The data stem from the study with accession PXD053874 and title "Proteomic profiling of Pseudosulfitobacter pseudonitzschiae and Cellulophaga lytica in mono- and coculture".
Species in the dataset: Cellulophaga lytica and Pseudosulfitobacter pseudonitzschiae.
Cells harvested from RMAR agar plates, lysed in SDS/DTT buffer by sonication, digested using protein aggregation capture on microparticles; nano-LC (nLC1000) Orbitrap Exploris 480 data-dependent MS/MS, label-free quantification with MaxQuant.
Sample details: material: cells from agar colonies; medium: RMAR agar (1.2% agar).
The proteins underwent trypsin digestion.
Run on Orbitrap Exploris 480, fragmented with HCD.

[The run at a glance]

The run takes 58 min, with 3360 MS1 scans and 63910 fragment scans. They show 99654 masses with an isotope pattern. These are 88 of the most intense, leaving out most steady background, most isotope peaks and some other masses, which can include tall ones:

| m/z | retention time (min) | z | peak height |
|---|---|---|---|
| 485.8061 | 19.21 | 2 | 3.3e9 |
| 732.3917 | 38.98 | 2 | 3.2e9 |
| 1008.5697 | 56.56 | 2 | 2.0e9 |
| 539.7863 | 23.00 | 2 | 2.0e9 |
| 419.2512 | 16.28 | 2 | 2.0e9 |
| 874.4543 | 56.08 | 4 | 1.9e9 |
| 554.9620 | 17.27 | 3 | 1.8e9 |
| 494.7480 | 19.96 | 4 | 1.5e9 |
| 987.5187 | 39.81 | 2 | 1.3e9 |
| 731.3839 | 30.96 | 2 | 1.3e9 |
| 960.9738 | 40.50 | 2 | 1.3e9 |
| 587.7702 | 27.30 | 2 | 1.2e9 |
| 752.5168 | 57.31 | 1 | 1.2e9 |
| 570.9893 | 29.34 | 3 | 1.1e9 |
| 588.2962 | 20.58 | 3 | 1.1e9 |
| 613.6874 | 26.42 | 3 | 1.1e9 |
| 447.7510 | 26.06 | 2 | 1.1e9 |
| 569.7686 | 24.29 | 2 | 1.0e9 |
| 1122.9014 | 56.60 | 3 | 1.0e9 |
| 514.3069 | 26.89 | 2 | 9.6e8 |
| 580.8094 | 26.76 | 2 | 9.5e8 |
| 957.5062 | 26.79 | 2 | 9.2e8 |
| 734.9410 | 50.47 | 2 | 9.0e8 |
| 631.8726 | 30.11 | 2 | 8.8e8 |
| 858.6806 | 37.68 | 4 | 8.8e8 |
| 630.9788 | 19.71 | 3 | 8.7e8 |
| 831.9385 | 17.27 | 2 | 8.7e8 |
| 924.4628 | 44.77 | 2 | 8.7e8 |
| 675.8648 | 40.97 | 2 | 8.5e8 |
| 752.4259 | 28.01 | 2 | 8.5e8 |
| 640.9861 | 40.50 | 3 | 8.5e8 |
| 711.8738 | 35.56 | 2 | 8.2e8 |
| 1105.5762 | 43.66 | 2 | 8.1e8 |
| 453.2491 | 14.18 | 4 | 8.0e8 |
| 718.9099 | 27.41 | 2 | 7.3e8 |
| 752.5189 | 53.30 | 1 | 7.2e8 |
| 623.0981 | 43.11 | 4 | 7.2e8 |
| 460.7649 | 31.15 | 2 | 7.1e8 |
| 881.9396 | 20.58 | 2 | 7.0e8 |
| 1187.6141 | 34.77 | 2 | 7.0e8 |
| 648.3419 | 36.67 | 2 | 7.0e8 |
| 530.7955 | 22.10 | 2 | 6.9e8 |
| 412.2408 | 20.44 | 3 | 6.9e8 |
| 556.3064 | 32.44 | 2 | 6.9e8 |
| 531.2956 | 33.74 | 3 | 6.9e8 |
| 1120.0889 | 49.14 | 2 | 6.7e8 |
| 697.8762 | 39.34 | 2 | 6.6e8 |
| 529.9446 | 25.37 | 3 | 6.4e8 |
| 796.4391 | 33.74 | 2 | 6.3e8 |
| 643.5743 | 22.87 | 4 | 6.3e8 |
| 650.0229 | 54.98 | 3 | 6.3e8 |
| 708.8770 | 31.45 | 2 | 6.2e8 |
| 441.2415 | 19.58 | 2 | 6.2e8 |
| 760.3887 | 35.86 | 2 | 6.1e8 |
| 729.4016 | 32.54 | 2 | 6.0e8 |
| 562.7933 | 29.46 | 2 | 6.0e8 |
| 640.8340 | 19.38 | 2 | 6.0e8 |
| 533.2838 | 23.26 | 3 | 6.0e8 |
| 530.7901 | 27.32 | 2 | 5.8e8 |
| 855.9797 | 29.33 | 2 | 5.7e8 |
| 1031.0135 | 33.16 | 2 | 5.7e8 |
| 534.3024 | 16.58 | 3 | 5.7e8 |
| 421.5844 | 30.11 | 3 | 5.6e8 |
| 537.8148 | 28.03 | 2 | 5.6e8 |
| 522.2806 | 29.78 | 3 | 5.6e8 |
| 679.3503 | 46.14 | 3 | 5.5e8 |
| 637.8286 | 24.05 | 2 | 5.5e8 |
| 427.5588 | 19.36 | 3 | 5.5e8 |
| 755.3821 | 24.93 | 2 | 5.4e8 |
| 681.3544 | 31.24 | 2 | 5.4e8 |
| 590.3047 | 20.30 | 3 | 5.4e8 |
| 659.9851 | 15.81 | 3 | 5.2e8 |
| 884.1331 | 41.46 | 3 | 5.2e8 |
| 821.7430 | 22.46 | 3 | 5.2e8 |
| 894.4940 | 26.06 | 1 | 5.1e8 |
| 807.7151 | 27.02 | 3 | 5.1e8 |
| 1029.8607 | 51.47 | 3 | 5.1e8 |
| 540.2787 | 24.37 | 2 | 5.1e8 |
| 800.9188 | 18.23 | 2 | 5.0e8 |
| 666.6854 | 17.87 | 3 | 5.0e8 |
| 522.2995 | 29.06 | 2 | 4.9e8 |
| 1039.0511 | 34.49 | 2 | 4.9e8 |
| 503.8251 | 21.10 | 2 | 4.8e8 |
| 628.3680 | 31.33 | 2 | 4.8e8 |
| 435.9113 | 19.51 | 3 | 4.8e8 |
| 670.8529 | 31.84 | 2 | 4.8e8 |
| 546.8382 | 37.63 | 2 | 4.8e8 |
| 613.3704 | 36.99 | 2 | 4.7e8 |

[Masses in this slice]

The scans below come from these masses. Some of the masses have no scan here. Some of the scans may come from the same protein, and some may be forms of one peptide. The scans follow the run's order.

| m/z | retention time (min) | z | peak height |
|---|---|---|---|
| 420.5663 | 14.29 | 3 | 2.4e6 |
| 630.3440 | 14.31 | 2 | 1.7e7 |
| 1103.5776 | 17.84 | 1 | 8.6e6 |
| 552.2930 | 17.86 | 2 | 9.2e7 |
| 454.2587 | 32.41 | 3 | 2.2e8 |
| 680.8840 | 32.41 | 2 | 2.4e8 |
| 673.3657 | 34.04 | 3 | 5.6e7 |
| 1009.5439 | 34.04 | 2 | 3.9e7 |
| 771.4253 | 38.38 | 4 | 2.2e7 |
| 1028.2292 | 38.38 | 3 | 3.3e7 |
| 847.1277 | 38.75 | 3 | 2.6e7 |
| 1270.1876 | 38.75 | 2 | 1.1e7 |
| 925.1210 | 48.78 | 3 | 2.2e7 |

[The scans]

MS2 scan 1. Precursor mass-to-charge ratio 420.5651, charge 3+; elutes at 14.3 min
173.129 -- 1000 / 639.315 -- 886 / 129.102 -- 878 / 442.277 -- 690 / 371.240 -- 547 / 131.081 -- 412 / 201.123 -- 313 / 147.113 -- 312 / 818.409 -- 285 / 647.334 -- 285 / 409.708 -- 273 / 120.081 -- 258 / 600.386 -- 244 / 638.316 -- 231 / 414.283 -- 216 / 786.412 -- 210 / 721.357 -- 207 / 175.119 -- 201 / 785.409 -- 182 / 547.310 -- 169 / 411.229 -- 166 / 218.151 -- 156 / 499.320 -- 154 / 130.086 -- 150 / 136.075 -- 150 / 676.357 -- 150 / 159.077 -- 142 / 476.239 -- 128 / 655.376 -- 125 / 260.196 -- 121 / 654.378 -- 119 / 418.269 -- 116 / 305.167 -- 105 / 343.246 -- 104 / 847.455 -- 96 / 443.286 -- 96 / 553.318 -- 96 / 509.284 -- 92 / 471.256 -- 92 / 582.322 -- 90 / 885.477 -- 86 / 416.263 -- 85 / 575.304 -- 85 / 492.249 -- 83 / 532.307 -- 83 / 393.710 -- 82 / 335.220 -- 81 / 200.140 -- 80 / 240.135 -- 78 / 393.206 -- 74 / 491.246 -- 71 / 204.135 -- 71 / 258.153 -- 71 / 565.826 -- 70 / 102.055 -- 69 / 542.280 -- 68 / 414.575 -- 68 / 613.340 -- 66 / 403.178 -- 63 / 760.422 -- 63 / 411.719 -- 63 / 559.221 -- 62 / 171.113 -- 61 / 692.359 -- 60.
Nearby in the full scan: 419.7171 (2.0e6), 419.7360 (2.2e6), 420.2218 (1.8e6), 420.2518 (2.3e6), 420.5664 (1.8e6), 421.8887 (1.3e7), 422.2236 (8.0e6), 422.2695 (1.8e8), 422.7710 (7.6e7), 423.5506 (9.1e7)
Annotated peaks:
mz,ion
147.11,y1 +K
260.20,y2 +L
418.27,y4 +SA
547.31,y5 +E
721.36,y6 +C[+71.0371]
818.41,y7 +P
409.71,y7²⁺
258.15,b2 +RT
371.24,b3 +I
442.28,b4 +A
129.10,y1-H2O
130.09,y1-NH3
201.12,y4-NH3²⁺
343.25,a3
414.28,a4
559.22,int. PC[+71.0371]ESA
102.06,E immonium
Peptide: RTIAPC[+71.0371]ESALK
ID confidence: high, 90%
Apparently also in the isolation window: KLGISIDEQKK (3+), giving y4 532.31, y5 647.33, y6 760.42, y7 847.46

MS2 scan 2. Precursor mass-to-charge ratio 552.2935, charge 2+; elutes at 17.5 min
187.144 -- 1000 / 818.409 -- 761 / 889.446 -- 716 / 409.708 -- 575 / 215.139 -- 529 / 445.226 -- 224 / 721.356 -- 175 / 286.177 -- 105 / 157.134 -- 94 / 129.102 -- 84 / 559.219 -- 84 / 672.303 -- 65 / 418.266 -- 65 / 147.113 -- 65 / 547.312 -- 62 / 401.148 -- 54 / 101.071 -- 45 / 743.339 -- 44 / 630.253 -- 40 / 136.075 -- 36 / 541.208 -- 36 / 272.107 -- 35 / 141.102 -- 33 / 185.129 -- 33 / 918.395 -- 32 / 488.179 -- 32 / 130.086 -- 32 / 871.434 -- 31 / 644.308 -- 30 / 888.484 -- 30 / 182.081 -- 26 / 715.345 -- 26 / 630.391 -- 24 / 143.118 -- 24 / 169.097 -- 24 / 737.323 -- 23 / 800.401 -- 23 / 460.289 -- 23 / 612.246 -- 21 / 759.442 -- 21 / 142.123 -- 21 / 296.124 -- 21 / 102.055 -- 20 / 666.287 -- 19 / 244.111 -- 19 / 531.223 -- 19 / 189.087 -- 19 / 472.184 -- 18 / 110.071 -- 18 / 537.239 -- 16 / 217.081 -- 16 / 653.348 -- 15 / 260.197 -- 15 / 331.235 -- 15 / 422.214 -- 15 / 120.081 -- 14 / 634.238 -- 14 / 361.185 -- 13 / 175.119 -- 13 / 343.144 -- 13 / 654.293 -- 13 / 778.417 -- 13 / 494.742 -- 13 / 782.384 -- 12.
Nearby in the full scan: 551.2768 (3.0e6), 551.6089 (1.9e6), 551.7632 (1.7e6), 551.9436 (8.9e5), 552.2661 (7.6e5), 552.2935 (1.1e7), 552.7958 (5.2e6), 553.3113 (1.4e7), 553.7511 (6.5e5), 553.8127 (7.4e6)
Compared with scan 1, the neutral mass is about 156.10 Da lighter. The peaks in common include scan 1's y1, y2, y4, y5, y6, y7 and y7²⁺. Shifted by that mass: that scan's b3 to 215.14 (b2 here), b4 to 286.18 (b3 here).
Annotated peaks:
mz,ion
147.11,y1 +K
260.20,y2 +L
331.24,y3 +A
418.27,y4 +S
547.31,y5 +E
721.36,y6 +C[+71.0371]
361.19,y6²⁺
818.41,y7 +P
409.71,y7²⁺
889.45,y8 +A
445.23,y8²⁺
215.14,b2 +TI
286.18,b3 +A
129.10,y1-H2O
130.09,y1-NH3
800.40,y7-H2O
871.43,y8-H2O
187.14,a2
141.10,int. AP-CO
157.13,int. IA-CO
169.10,int. AP
185.13,int. IA
189.09,int. ES-CO
217.08,int. ES
244.11,int. PC[+71.0371]-CO
272.11,int. PC[+71.0371]
343.14,int. APC[+71.0371]
401.15,int. PC[+71.0371]E
472.18,int. APC[+71.0371]E
488.18,int. PC[+71.0371]ES
559.22,int. PC[+71.0371]ESA
672.30,int. PC[+71.0371]ESAL
102.06,E immonium
Peptide: TIAPC[+71.0371]ESALK
ID confidence: high, 90%

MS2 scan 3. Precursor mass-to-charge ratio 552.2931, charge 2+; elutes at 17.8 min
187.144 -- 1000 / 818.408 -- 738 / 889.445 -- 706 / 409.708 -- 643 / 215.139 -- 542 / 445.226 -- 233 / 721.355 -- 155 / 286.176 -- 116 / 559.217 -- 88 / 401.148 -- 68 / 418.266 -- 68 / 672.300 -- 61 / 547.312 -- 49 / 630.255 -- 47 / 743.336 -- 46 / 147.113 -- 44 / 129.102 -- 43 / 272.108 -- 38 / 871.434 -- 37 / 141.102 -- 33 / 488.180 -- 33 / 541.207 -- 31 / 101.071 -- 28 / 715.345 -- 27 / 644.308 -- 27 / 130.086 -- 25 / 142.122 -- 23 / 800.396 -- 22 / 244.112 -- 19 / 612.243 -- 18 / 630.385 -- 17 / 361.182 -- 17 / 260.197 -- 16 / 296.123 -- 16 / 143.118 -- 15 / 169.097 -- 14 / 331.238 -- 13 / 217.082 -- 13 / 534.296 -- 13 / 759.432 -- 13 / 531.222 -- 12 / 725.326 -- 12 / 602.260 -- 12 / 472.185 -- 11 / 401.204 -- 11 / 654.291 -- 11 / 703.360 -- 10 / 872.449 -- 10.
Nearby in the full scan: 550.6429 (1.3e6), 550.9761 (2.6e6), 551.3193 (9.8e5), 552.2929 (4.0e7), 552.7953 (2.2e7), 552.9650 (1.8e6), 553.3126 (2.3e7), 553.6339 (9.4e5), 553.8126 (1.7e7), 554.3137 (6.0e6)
The same precursor as scan 2 and at about the same time. The peaks in common include that scan's y4, y5, y6, y6²⁺, y7, y7²⁺, y8 and y8²⁺.
Annotated peaks:
mz,ion
147.11,y1 +K
260.20,y2 +L
331.24,y3 +A
418.27,y4 +S
547.31,y5 +E
721.36,y6 +C[+71.0371]
361.18,y6²⁺
818.41,y7 +P
409.71,y7²⁺
889.45,y8 +A
445.23,y8²⁺
215.14,b2 +TI
286.18,b3 +A
129.10,y1-H2O
130.09,y1-NH3
800.40,y7-H2O
871.43,y8-H2O
187.14,a2
141.10,int. AP-CO
169.10,int. AP
217.08,int. ES
244.11,int. PC[+71.0371]-CO
272.11,int. PC[+71.0371]
401.15,int. PC[+71.0371]E
401.20,int. ESAL
472.19,int. APC[+71.0371]E
488.18,int. PC[+71.0371]ES
559.22,int. PC[+71.0371]ESA
672.30,int. PC[+71.0371]ESAL
Peptide: TIAPC[+71.0371]ESALK
ID confidence: high, 90%

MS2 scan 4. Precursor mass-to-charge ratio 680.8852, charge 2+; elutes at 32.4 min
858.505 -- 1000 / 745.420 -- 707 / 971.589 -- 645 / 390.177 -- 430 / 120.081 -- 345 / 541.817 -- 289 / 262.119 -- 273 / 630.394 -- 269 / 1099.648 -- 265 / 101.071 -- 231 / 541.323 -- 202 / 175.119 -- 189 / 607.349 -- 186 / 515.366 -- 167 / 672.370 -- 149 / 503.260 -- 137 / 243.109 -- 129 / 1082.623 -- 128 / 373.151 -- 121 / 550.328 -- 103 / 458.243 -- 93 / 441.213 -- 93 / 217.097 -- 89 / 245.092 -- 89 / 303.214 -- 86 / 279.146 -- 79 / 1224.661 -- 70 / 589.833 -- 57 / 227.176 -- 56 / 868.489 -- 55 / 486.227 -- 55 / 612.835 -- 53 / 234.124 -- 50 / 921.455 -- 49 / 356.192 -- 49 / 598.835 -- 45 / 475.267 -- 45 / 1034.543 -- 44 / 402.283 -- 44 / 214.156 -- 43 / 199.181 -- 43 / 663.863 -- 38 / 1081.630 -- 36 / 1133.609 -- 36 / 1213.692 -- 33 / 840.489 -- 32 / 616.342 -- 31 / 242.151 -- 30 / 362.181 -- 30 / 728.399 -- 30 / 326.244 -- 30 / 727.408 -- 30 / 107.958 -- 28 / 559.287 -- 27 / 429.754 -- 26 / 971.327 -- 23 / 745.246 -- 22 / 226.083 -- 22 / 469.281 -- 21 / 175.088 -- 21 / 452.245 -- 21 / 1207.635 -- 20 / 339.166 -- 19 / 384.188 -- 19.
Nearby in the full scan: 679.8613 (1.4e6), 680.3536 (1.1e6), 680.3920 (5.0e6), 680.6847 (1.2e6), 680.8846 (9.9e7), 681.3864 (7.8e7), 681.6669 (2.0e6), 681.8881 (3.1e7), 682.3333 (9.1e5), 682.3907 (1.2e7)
Annotated peaks:
mz,ion
175.12,y1 +R
303.21,y2 +K
402.28,y3 +V
515.37,y4 +L
630.39,y5 +D
745.42,y6 +D
858.51,y7 +I
429.75,y7²⁺
971.59,y8 +L
1099.65,y9 +Q
550.33,y9²⁺
1213.69,y10 +N
607.35,y10²⁺
262.12,b2 +FN
390.18,b3 +Q
503.26,b4 +L
616.34,b5 +I
727.41,y6-H2O
728.40,y6-NH3
840.49,y7-H2O
1081.63,y9-H2O
1082.62,y9-NH3
541.32,y9-H2O²⁺
541.82,y9-NH3²⁺
598.84,y10-NH3²⁺
245.09,b2-NH3
373.15,b3-NH3
234.12,a2
362.18,a3
475.27,a4
672.37,p-NH3²⁺
199.18,int. LI-CO
214.16,int. QL-CO
227.18,int. LI
242.15,int. QL
243.11,int. NQ
356.19,int. NQL
469.28,int. NQLI
101.07,Q immonium
120.08,F immonium
Peptide: FNQLIDDLVKR
ID confidence: very high, 99%

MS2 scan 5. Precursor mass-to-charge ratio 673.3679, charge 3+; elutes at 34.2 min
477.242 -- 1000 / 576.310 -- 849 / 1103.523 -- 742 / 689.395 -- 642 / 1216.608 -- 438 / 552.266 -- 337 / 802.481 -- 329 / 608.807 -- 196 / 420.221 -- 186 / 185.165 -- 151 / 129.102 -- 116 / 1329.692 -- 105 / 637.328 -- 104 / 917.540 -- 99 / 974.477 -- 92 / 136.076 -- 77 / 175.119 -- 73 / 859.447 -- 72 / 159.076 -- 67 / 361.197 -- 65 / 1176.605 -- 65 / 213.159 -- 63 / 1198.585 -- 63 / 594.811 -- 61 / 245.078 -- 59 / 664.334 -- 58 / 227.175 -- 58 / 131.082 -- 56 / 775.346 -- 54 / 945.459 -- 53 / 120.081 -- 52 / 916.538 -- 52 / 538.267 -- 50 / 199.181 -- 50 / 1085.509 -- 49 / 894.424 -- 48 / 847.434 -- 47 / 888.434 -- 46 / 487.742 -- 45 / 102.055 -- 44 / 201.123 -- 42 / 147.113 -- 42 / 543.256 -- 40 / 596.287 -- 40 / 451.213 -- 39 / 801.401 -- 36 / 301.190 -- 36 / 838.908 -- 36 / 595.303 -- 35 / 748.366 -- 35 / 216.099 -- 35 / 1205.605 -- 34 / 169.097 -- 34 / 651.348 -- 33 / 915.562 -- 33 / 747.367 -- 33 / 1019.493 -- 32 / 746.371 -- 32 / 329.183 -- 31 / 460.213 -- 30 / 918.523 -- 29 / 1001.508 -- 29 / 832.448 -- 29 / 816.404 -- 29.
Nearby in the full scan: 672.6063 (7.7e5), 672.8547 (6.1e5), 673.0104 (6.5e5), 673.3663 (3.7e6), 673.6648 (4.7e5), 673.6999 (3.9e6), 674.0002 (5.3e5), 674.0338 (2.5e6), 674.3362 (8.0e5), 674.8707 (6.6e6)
Annotated peaks:
mz,ion
175.12,y1 +R
420.22,y4 +GST
477.24,y5 +G
576.31,y6 +V
689.40,y7 +L
802.48,y8 +I
915.56,y9 +I
159.08,b2 +SA
216.10,b3 +G
329.18,b4 +L
746.37,b8
859.45,b9 +I
974.48,b10 +D
487.74,b10²⁺
1103.52,b11 +E
552.27,b11²⁺
1216.61,b12 +I
608.81,b12²⁺
1329.69,b13 +I
460.21,y5-NH3
1085.51,b11-H2O
543.26,b11-H2O²⁺
131.08,a2
301.19,a4
185.17,int. LV-CO
199.18,int. II-CO
201.12,int. LS
213.16,int. LV
227.18,int. II
245.08,int. DE
102.06,E immonium
Peptide: SAGLSKSDIDEIILVGGSTR
ID confidence: very high, 99%

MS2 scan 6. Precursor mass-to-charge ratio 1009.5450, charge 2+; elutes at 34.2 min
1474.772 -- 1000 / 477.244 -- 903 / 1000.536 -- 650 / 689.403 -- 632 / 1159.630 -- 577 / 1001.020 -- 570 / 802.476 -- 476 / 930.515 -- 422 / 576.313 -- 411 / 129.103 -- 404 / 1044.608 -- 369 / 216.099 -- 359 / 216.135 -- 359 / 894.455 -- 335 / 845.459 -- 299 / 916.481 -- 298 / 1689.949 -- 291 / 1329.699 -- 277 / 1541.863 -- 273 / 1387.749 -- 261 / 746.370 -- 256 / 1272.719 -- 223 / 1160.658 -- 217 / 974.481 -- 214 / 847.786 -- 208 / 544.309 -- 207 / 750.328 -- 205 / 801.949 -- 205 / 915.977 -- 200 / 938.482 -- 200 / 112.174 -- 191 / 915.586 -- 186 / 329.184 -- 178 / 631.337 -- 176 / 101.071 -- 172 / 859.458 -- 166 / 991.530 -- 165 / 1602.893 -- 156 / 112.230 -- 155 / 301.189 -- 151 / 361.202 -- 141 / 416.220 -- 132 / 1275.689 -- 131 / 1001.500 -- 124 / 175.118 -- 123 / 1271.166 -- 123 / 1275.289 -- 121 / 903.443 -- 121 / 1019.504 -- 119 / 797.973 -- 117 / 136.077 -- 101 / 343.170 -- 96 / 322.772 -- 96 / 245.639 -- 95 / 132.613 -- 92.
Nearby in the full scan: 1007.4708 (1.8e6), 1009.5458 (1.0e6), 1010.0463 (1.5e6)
The same neutral mass as scan 5, in a different charge state and at about the same time. Shared peaks include that scan's b9, b10, b13, y1, y5, y6, y7 and y8.
Annotated peaks:
mz,ion
175.12,y1 +R
477.24,y5
576.31,y6 +V
689.40,y7 +L
802.48,y8 +I
1044.61,y10 +EI
1159.63,y11 +D
1272.72,y12 +I
1387.75,y13 +D
1474.77,y14 +S
1602.89,y15 +K
801.95,y15²⁺
845.46,y16²⁺ +S
930.52,y18²⁺ +GL
216.10,b3 +SAG
329.18,b4 +L
416.22,b5 +S
544.31,b6 +K
631.34,b7 +S
746.37,b8 +D
859.46,b9 +I
974.48,b10 +D
1329.70,b13 +EII
1541.86,b15 +LV
301.19,a4
1000.54,p-H2O²⁺
1001.02,p-NH3²⁺
216.14,int. SK
Peptide: SAGLSKSDIDEIILVGGSTR
ID confidence: very high, 99%

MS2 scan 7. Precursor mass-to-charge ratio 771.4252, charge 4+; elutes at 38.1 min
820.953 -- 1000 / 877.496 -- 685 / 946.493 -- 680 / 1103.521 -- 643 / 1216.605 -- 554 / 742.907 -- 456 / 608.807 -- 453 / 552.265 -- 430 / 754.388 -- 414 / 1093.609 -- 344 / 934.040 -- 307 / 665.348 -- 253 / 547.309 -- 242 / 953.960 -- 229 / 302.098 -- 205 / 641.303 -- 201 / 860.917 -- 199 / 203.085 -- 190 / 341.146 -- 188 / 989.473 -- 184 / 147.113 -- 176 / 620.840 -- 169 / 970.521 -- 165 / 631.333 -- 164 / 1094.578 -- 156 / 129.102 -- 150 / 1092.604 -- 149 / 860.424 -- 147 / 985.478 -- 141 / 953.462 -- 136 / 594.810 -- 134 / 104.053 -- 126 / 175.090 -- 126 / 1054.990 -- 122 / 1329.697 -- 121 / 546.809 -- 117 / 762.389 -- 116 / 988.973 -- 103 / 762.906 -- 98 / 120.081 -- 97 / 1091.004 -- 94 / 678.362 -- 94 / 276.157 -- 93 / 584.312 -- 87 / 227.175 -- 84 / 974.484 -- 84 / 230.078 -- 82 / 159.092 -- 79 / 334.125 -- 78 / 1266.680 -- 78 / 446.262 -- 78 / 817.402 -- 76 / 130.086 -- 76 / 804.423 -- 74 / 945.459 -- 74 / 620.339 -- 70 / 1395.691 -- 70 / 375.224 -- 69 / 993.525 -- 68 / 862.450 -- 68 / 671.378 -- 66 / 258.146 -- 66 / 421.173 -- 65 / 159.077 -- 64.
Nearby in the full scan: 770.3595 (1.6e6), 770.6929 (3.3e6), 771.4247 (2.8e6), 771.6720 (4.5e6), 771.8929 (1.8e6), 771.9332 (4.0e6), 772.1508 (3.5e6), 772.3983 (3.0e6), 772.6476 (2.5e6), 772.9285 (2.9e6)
Relative to scan 5, the neutral mass is about 1064.59 Da heavier. The peaks in common include that scan's b2, b10, b11, b11²⁺, b12, b12²⁺ and b13.
Annotated peaks:
mz,ion
147.11,y1 +K
276.16,y2 +E
375.22,y3 +V
446.26,y4 +A
970.52,y9
742.91,y14²⁺
820.95,y16²⁺ +VG
877.50,y17²⁺ +L
934.04,y18²⁺ +I
159.08,b2 +SA
974.48,b10
1103.52,b11 +E
552.27,b11²⁺
1216.61,b12 +I
608.81,b12²⁺
1329.70,b13 +I
665.35,b13²⁺
129.10,y1-H2O
130.09,y1-NH3
258.15,y2-H2O
762.91,b15-NH3²⁺
227.18,int. II
Peptide: SAGLSKSDIDEIILVGGSTRIPAVQEAVEK
ID confidence: high, 90%

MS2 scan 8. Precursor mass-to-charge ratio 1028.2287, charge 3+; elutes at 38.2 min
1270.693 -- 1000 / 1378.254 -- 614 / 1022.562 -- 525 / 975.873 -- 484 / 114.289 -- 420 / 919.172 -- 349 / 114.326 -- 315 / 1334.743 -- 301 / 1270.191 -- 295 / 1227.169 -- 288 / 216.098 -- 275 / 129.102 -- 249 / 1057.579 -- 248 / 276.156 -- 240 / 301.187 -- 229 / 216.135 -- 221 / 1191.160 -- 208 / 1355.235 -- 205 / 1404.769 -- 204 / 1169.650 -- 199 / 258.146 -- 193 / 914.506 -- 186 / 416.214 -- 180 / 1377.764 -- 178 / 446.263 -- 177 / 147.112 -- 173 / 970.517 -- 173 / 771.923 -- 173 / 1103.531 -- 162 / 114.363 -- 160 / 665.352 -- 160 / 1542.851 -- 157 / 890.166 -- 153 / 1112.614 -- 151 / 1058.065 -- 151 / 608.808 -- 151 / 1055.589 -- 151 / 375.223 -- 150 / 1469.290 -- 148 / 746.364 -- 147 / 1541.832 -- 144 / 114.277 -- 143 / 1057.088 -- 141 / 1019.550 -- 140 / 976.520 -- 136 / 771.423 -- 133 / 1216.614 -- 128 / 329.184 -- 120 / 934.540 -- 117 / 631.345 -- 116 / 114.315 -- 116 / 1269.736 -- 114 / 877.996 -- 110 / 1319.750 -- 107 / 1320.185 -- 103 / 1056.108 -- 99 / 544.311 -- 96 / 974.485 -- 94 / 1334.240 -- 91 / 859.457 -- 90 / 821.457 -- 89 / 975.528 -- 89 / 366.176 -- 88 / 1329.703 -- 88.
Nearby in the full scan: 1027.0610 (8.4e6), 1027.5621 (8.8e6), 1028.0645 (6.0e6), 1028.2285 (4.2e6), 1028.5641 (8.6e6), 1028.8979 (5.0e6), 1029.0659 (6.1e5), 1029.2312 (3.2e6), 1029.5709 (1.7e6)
Same neutral mass as scan 7, in a different charge state and at about the same time. Shared peaks include scan 7's b12²⁺, b13, b13²⁺, y1, y2, y3, y4 and y9.
Annotated peaks:
mz,ion
147.11,y1 +K
276.16,y2 +E
375.22,y3 +V
446.26,y4 +A
970.52,y9
1112.61,y21²⁺
1270.19,y24²⁺ +SDI
1334.24,y25²⁺ +K
1377.76,y26²⁺ +S
216.10,b3 +SAG
329.18,b4 +L
416.21,b5 +S
544.31,b6 +K
631.35,b7 +S
746.36,b8 +D
859.46,b9 +I
974.49,b10 +D
1103.53,b11 +E
1216.61,b12 +I
608.81,b12²⁺
1329.70,b13 +I
665.35,b13²⁺
1541.83,b15 +LV
771.42,b15²⁺
1057.09,b21²⁺
129.10,y1-H2O
258.15,y2-H2O
301.19,a4
1022.56,p-NH3³⁺
771.92,b15²⁺ 13C
Peptide: SAGLSKSDIDEIILVGGSTRIPAVQEAVEK
ID confidence: very high, 99%

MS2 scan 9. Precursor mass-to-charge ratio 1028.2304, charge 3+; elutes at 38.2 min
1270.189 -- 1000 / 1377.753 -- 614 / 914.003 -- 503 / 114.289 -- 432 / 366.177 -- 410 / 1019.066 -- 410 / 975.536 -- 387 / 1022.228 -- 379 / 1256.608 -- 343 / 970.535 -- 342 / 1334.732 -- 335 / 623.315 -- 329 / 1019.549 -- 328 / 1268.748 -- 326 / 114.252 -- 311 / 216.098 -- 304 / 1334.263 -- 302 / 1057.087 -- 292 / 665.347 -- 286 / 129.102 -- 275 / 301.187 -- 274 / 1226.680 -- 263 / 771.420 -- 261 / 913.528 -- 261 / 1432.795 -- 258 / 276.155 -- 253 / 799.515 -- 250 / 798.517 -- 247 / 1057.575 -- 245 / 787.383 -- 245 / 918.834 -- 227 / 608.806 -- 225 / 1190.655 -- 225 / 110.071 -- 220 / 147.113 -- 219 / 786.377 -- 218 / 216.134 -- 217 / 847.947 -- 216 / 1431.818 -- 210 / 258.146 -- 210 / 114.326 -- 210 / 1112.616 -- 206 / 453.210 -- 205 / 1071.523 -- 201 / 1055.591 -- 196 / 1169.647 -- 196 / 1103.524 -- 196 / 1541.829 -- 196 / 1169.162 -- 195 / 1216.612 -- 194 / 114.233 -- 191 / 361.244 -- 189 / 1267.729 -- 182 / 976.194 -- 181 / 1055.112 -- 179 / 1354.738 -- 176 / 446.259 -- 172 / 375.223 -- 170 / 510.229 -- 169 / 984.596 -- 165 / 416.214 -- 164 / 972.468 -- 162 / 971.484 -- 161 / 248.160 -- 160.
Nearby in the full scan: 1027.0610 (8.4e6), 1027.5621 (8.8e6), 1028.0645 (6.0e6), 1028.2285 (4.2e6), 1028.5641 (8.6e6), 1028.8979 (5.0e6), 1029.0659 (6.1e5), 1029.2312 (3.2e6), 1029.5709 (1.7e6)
Same neutral mass as scan 7, at another charge and at about the same time. Recurring here: scan 7's b12, b12²⁺, b13²⁺, y1, y2, y3, y4 and y9.
Annotated peaks:
mz,ion
147.11,y1 +K
276.16,y2 +E
375.22,y3 +V
446.26,y4 +A
970.54,y9
1055.11,y20²⁺
1112.62,y21²⁺ +D
1169.16,y22²⁺ +I
1226.68,y23²⁺ +D
1270.19,y24²⁺ +S
1377.75,y26²⁺ +SK
975.54,y28³⁺ +GL
216.10,b3 +SAG
416.21,b5 +LS
1103.52,b11
1216.61,b12 +I
608.81,b12²⁺
665.35,b13²⁺ +I
1541.83,b15 +LV
771.42,b15²⁺
1057.09,b21²⁺
1190.66,b24²⁺ +PAV
1354.74,b27²⁺ +QEA
129.10,y1-H2O
258.15,y2-H2O
1022.23,p-H2O³⁺
Peptide: SAGLSKSDIDEIILVGGSTRIPAVQEAVEK
ID confidence: very high, 99%
Apparently also in the isolation window: DLHSGLYGGAVANPINILTK (2+), giving y2 248.16, y3 361.24, b3 366.18, b4 453.21, b5 510.23, b6 623.32, b7 786.38

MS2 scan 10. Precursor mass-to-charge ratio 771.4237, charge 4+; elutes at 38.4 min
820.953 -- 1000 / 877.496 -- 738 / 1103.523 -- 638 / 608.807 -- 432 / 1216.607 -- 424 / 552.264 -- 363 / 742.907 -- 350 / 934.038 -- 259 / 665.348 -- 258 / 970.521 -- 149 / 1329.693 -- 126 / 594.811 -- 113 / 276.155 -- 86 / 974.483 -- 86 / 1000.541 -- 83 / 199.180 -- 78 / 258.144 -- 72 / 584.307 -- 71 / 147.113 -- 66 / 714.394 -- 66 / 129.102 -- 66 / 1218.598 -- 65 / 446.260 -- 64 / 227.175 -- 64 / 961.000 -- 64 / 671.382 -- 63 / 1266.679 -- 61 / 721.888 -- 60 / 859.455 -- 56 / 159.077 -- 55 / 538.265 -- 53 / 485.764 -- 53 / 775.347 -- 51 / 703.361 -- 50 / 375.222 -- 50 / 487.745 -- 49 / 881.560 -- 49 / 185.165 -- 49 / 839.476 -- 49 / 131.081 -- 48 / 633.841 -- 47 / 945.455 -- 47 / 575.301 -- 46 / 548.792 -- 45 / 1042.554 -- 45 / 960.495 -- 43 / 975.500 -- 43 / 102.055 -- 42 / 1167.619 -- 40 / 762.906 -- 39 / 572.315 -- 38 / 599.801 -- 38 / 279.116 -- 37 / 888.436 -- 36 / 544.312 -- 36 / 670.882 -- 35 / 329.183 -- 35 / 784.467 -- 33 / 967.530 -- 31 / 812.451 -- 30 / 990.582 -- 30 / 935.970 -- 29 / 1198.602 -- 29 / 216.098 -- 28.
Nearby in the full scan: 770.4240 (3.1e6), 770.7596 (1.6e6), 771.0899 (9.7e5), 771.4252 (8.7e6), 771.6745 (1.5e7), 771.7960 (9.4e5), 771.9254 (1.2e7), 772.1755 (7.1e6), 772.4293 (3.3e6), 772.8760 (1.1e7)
The same neutral mass as scan 8, in a different charge state and at about the same time. The peaks in common include that scan's b12²⁺, b13, b13²⁺, y1, y2, y3, y4 and y9.
Annotated peaks:
mz,ion
147.11,y1 +K
276.16,y2 +E
375.22,y3 +V
446.26,y4 +A
575.30,y5 +E
703.36,y6 +Q
970.52,y9 +PAV
485.76,y9²⁺
670.88,y12²⁺ +TRI
714.39,y13²⁺ +S
742.91,y14²⁺ +G
820.95,y16²⁺ +VG
877.50,y17²⁺ +L
934.04,y18²⁺ +I
990.58,y19²⁺ +I
159.08,b2 +SA
216.10,b3 +G
329.18,b4 +L
544.31,b6 +SK
859.46,b9 +SDI
974.48,b10 +D
487.75,b10²⁺
1103.52,b11 +E
552.26,b11²⁺
1216.61,b12 +I
608.81,b12²⁺
1329.69,b13 +I
665.35,b13²⁺
721.89,b14²⁺ +L
1000.54,b20²⁺
129.10,y1-H2O
258.14,y2-H2O
1198.60,b12-H2O
599.80,b12-H2O²⁺
762.91,b15-NH3²⁺
131.08,a2
199.18,int. II-CO
227.18,int. II
102.06,E immonium
Peptide: SAGLSKSDIDEIILVGGSTRIPAVQEAVEK
ID confidence: very high, 99%

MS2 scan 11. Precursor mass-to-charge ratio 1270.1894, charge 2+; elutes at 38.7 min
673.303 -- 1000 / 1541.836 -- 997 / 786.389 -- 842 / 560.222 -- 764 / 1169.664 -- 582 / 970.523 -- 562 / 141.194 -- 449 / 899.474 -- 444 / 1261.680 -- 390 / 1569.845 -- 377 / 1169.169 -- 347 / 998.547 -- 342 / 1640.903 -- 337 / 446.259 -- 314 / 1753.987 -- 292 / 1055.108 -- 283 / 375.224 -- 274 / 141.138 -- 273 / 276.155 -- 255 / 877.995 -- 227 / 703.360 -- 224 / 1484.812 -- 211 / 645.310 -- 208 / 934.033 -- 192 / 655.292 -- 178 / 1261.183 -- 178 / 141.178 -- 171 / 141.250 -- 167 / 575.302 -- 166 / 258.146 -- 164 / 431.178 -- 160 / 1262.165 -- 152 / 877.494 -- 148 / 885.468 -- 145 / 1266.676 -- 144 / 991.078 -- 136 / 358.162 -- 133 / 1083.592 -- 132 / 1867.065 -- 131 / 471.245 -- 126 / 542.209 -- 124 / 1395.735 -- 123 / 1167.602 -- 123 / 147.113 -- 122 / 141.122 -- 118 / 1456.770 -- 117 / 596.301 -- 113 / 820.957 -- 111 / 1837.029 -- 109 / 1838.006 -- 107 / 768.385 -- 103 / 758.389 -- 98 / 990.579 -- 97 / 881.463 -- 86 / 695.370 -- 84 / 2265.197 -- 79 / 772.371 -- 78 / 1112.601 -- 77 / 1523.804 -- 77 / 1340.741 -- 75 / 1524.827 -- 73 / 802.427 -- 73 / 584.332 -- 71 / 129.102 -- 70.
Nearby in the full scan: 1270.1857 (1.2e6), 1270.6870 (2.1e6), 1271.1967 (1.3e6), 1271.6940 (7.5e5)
Against scan 8, this peptide measures about 543.30 Da lighter. The peaks in common include scan 8's y1, y2, y3, y4 and y9. Shifted by that mass: scan 8's b10 to 431.18 (b4 here), b11 to 560.22 (b5 here), b12 to 673.30 (b6 here), b13 to 786.39 (b7 here), b15 to 998.55 (b9 here).
Annotated peaks:
mz,ion
147.11,y1 +K
276.16,y2 +E
375.22,y3 +V
446.26,y4 +A
575.30,y5 +E
703.36,y6 +Q
802.43,y7 +V
970.52,y9 +PA
1083.59,y10 +I
1340.74,y12 +TR
1484.81,y14 +GS
1541.84,y15 +G
1640.90,y16 +V
820.96,y16²⁺
1753.99,y17 +L
877.49,y17²⁺
1867.07,y18 +I
934.03,y18²⁺
990.58,y19²⁺ +I
1055.11,y20²⁺ +E
1169.17,y22²⁺ +ID
431.18,b4
560.22,b5 +E
673.30,b6 +I
786.39,b7 +I
899.47,b8 +L
998.55,b9 +V
1112.60,b11 +GG
1456.77,b14 +STR
1569.85,b15 +I
1837.03,b18 +PAV
129.10,y1-H2O
258.15,y2-H2O
1523.80,y15-H2O
1524.83,y15-NH3
542.21,b5-H2O
655.29,b6-H2O
768.39,b7-H2O
881.46,b8-H2O
645.31,a6
758.39,a7
1261.18,p-H2O²⁺
1261.68,p-NH3²⁺
358.16,int. IDE
471.25,int. IDEI
596.30,int. PAVQEA
878.00,y17²⁺ 13C
991.08,y19²⁺ 13C
1169.66,y22²⁺ 13C
Peptide: SDIDEIILVGGSTRIPAVQEAVEK
ID confidence: very high, 99%

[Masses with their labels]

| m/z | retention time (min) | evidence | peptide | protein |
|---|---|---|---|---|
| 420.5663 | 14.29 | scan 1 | RTIAPC[+71.0371]ESALK | dnaK |
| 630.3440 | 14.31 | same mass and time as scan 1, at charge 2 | RTIAPC[+71.0371]ESALK | dnaK |
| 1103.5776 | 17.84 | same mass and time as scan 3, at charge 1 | TIAPC[+71.0371]ESALK | dnaK |
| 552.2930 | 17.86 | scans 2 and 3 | TIAPC[+71.0371]ESALK | dnaK |
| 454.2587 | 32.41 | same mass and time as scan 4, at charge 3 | FNQLIDDLVKR | dnaK |
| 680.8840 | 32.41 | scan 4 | FNQLIDDLVKR | dnaK |
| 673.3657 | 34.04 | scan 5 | SAGLSKSDIDEIILVGGSTR | dnaK |
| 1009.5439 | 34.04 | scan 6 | SAGLSKSDIDEIILVGGSTR | dnaK |
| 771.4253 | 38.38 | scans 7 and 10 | SAGLSKSDIDEIILVGGSTRIPAVQEAVEK | dnaK |
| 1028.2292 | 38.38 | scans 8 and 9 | SAGLSKSDIDEIILVGGSTRIPAVQEAVEK | dnaK |
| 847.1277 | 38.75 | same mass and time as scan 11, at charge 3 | SDIDEIILVGGSTRIPAVQEAVEK | dnaK |
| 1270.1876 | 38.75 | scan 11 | SDIDEIILVGGSTRIPAVQEAVEK | dnaK |
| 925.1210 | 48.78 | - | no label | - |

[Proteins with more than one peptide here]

- Scans 1, 2, 3, 4, 5, 6, 7, 8, 9, 10 and 11: 6 peptides of Chaperone protein DnaK (dnaK, F0RAD4). These scans cover residues 299-349 of its 634 residues.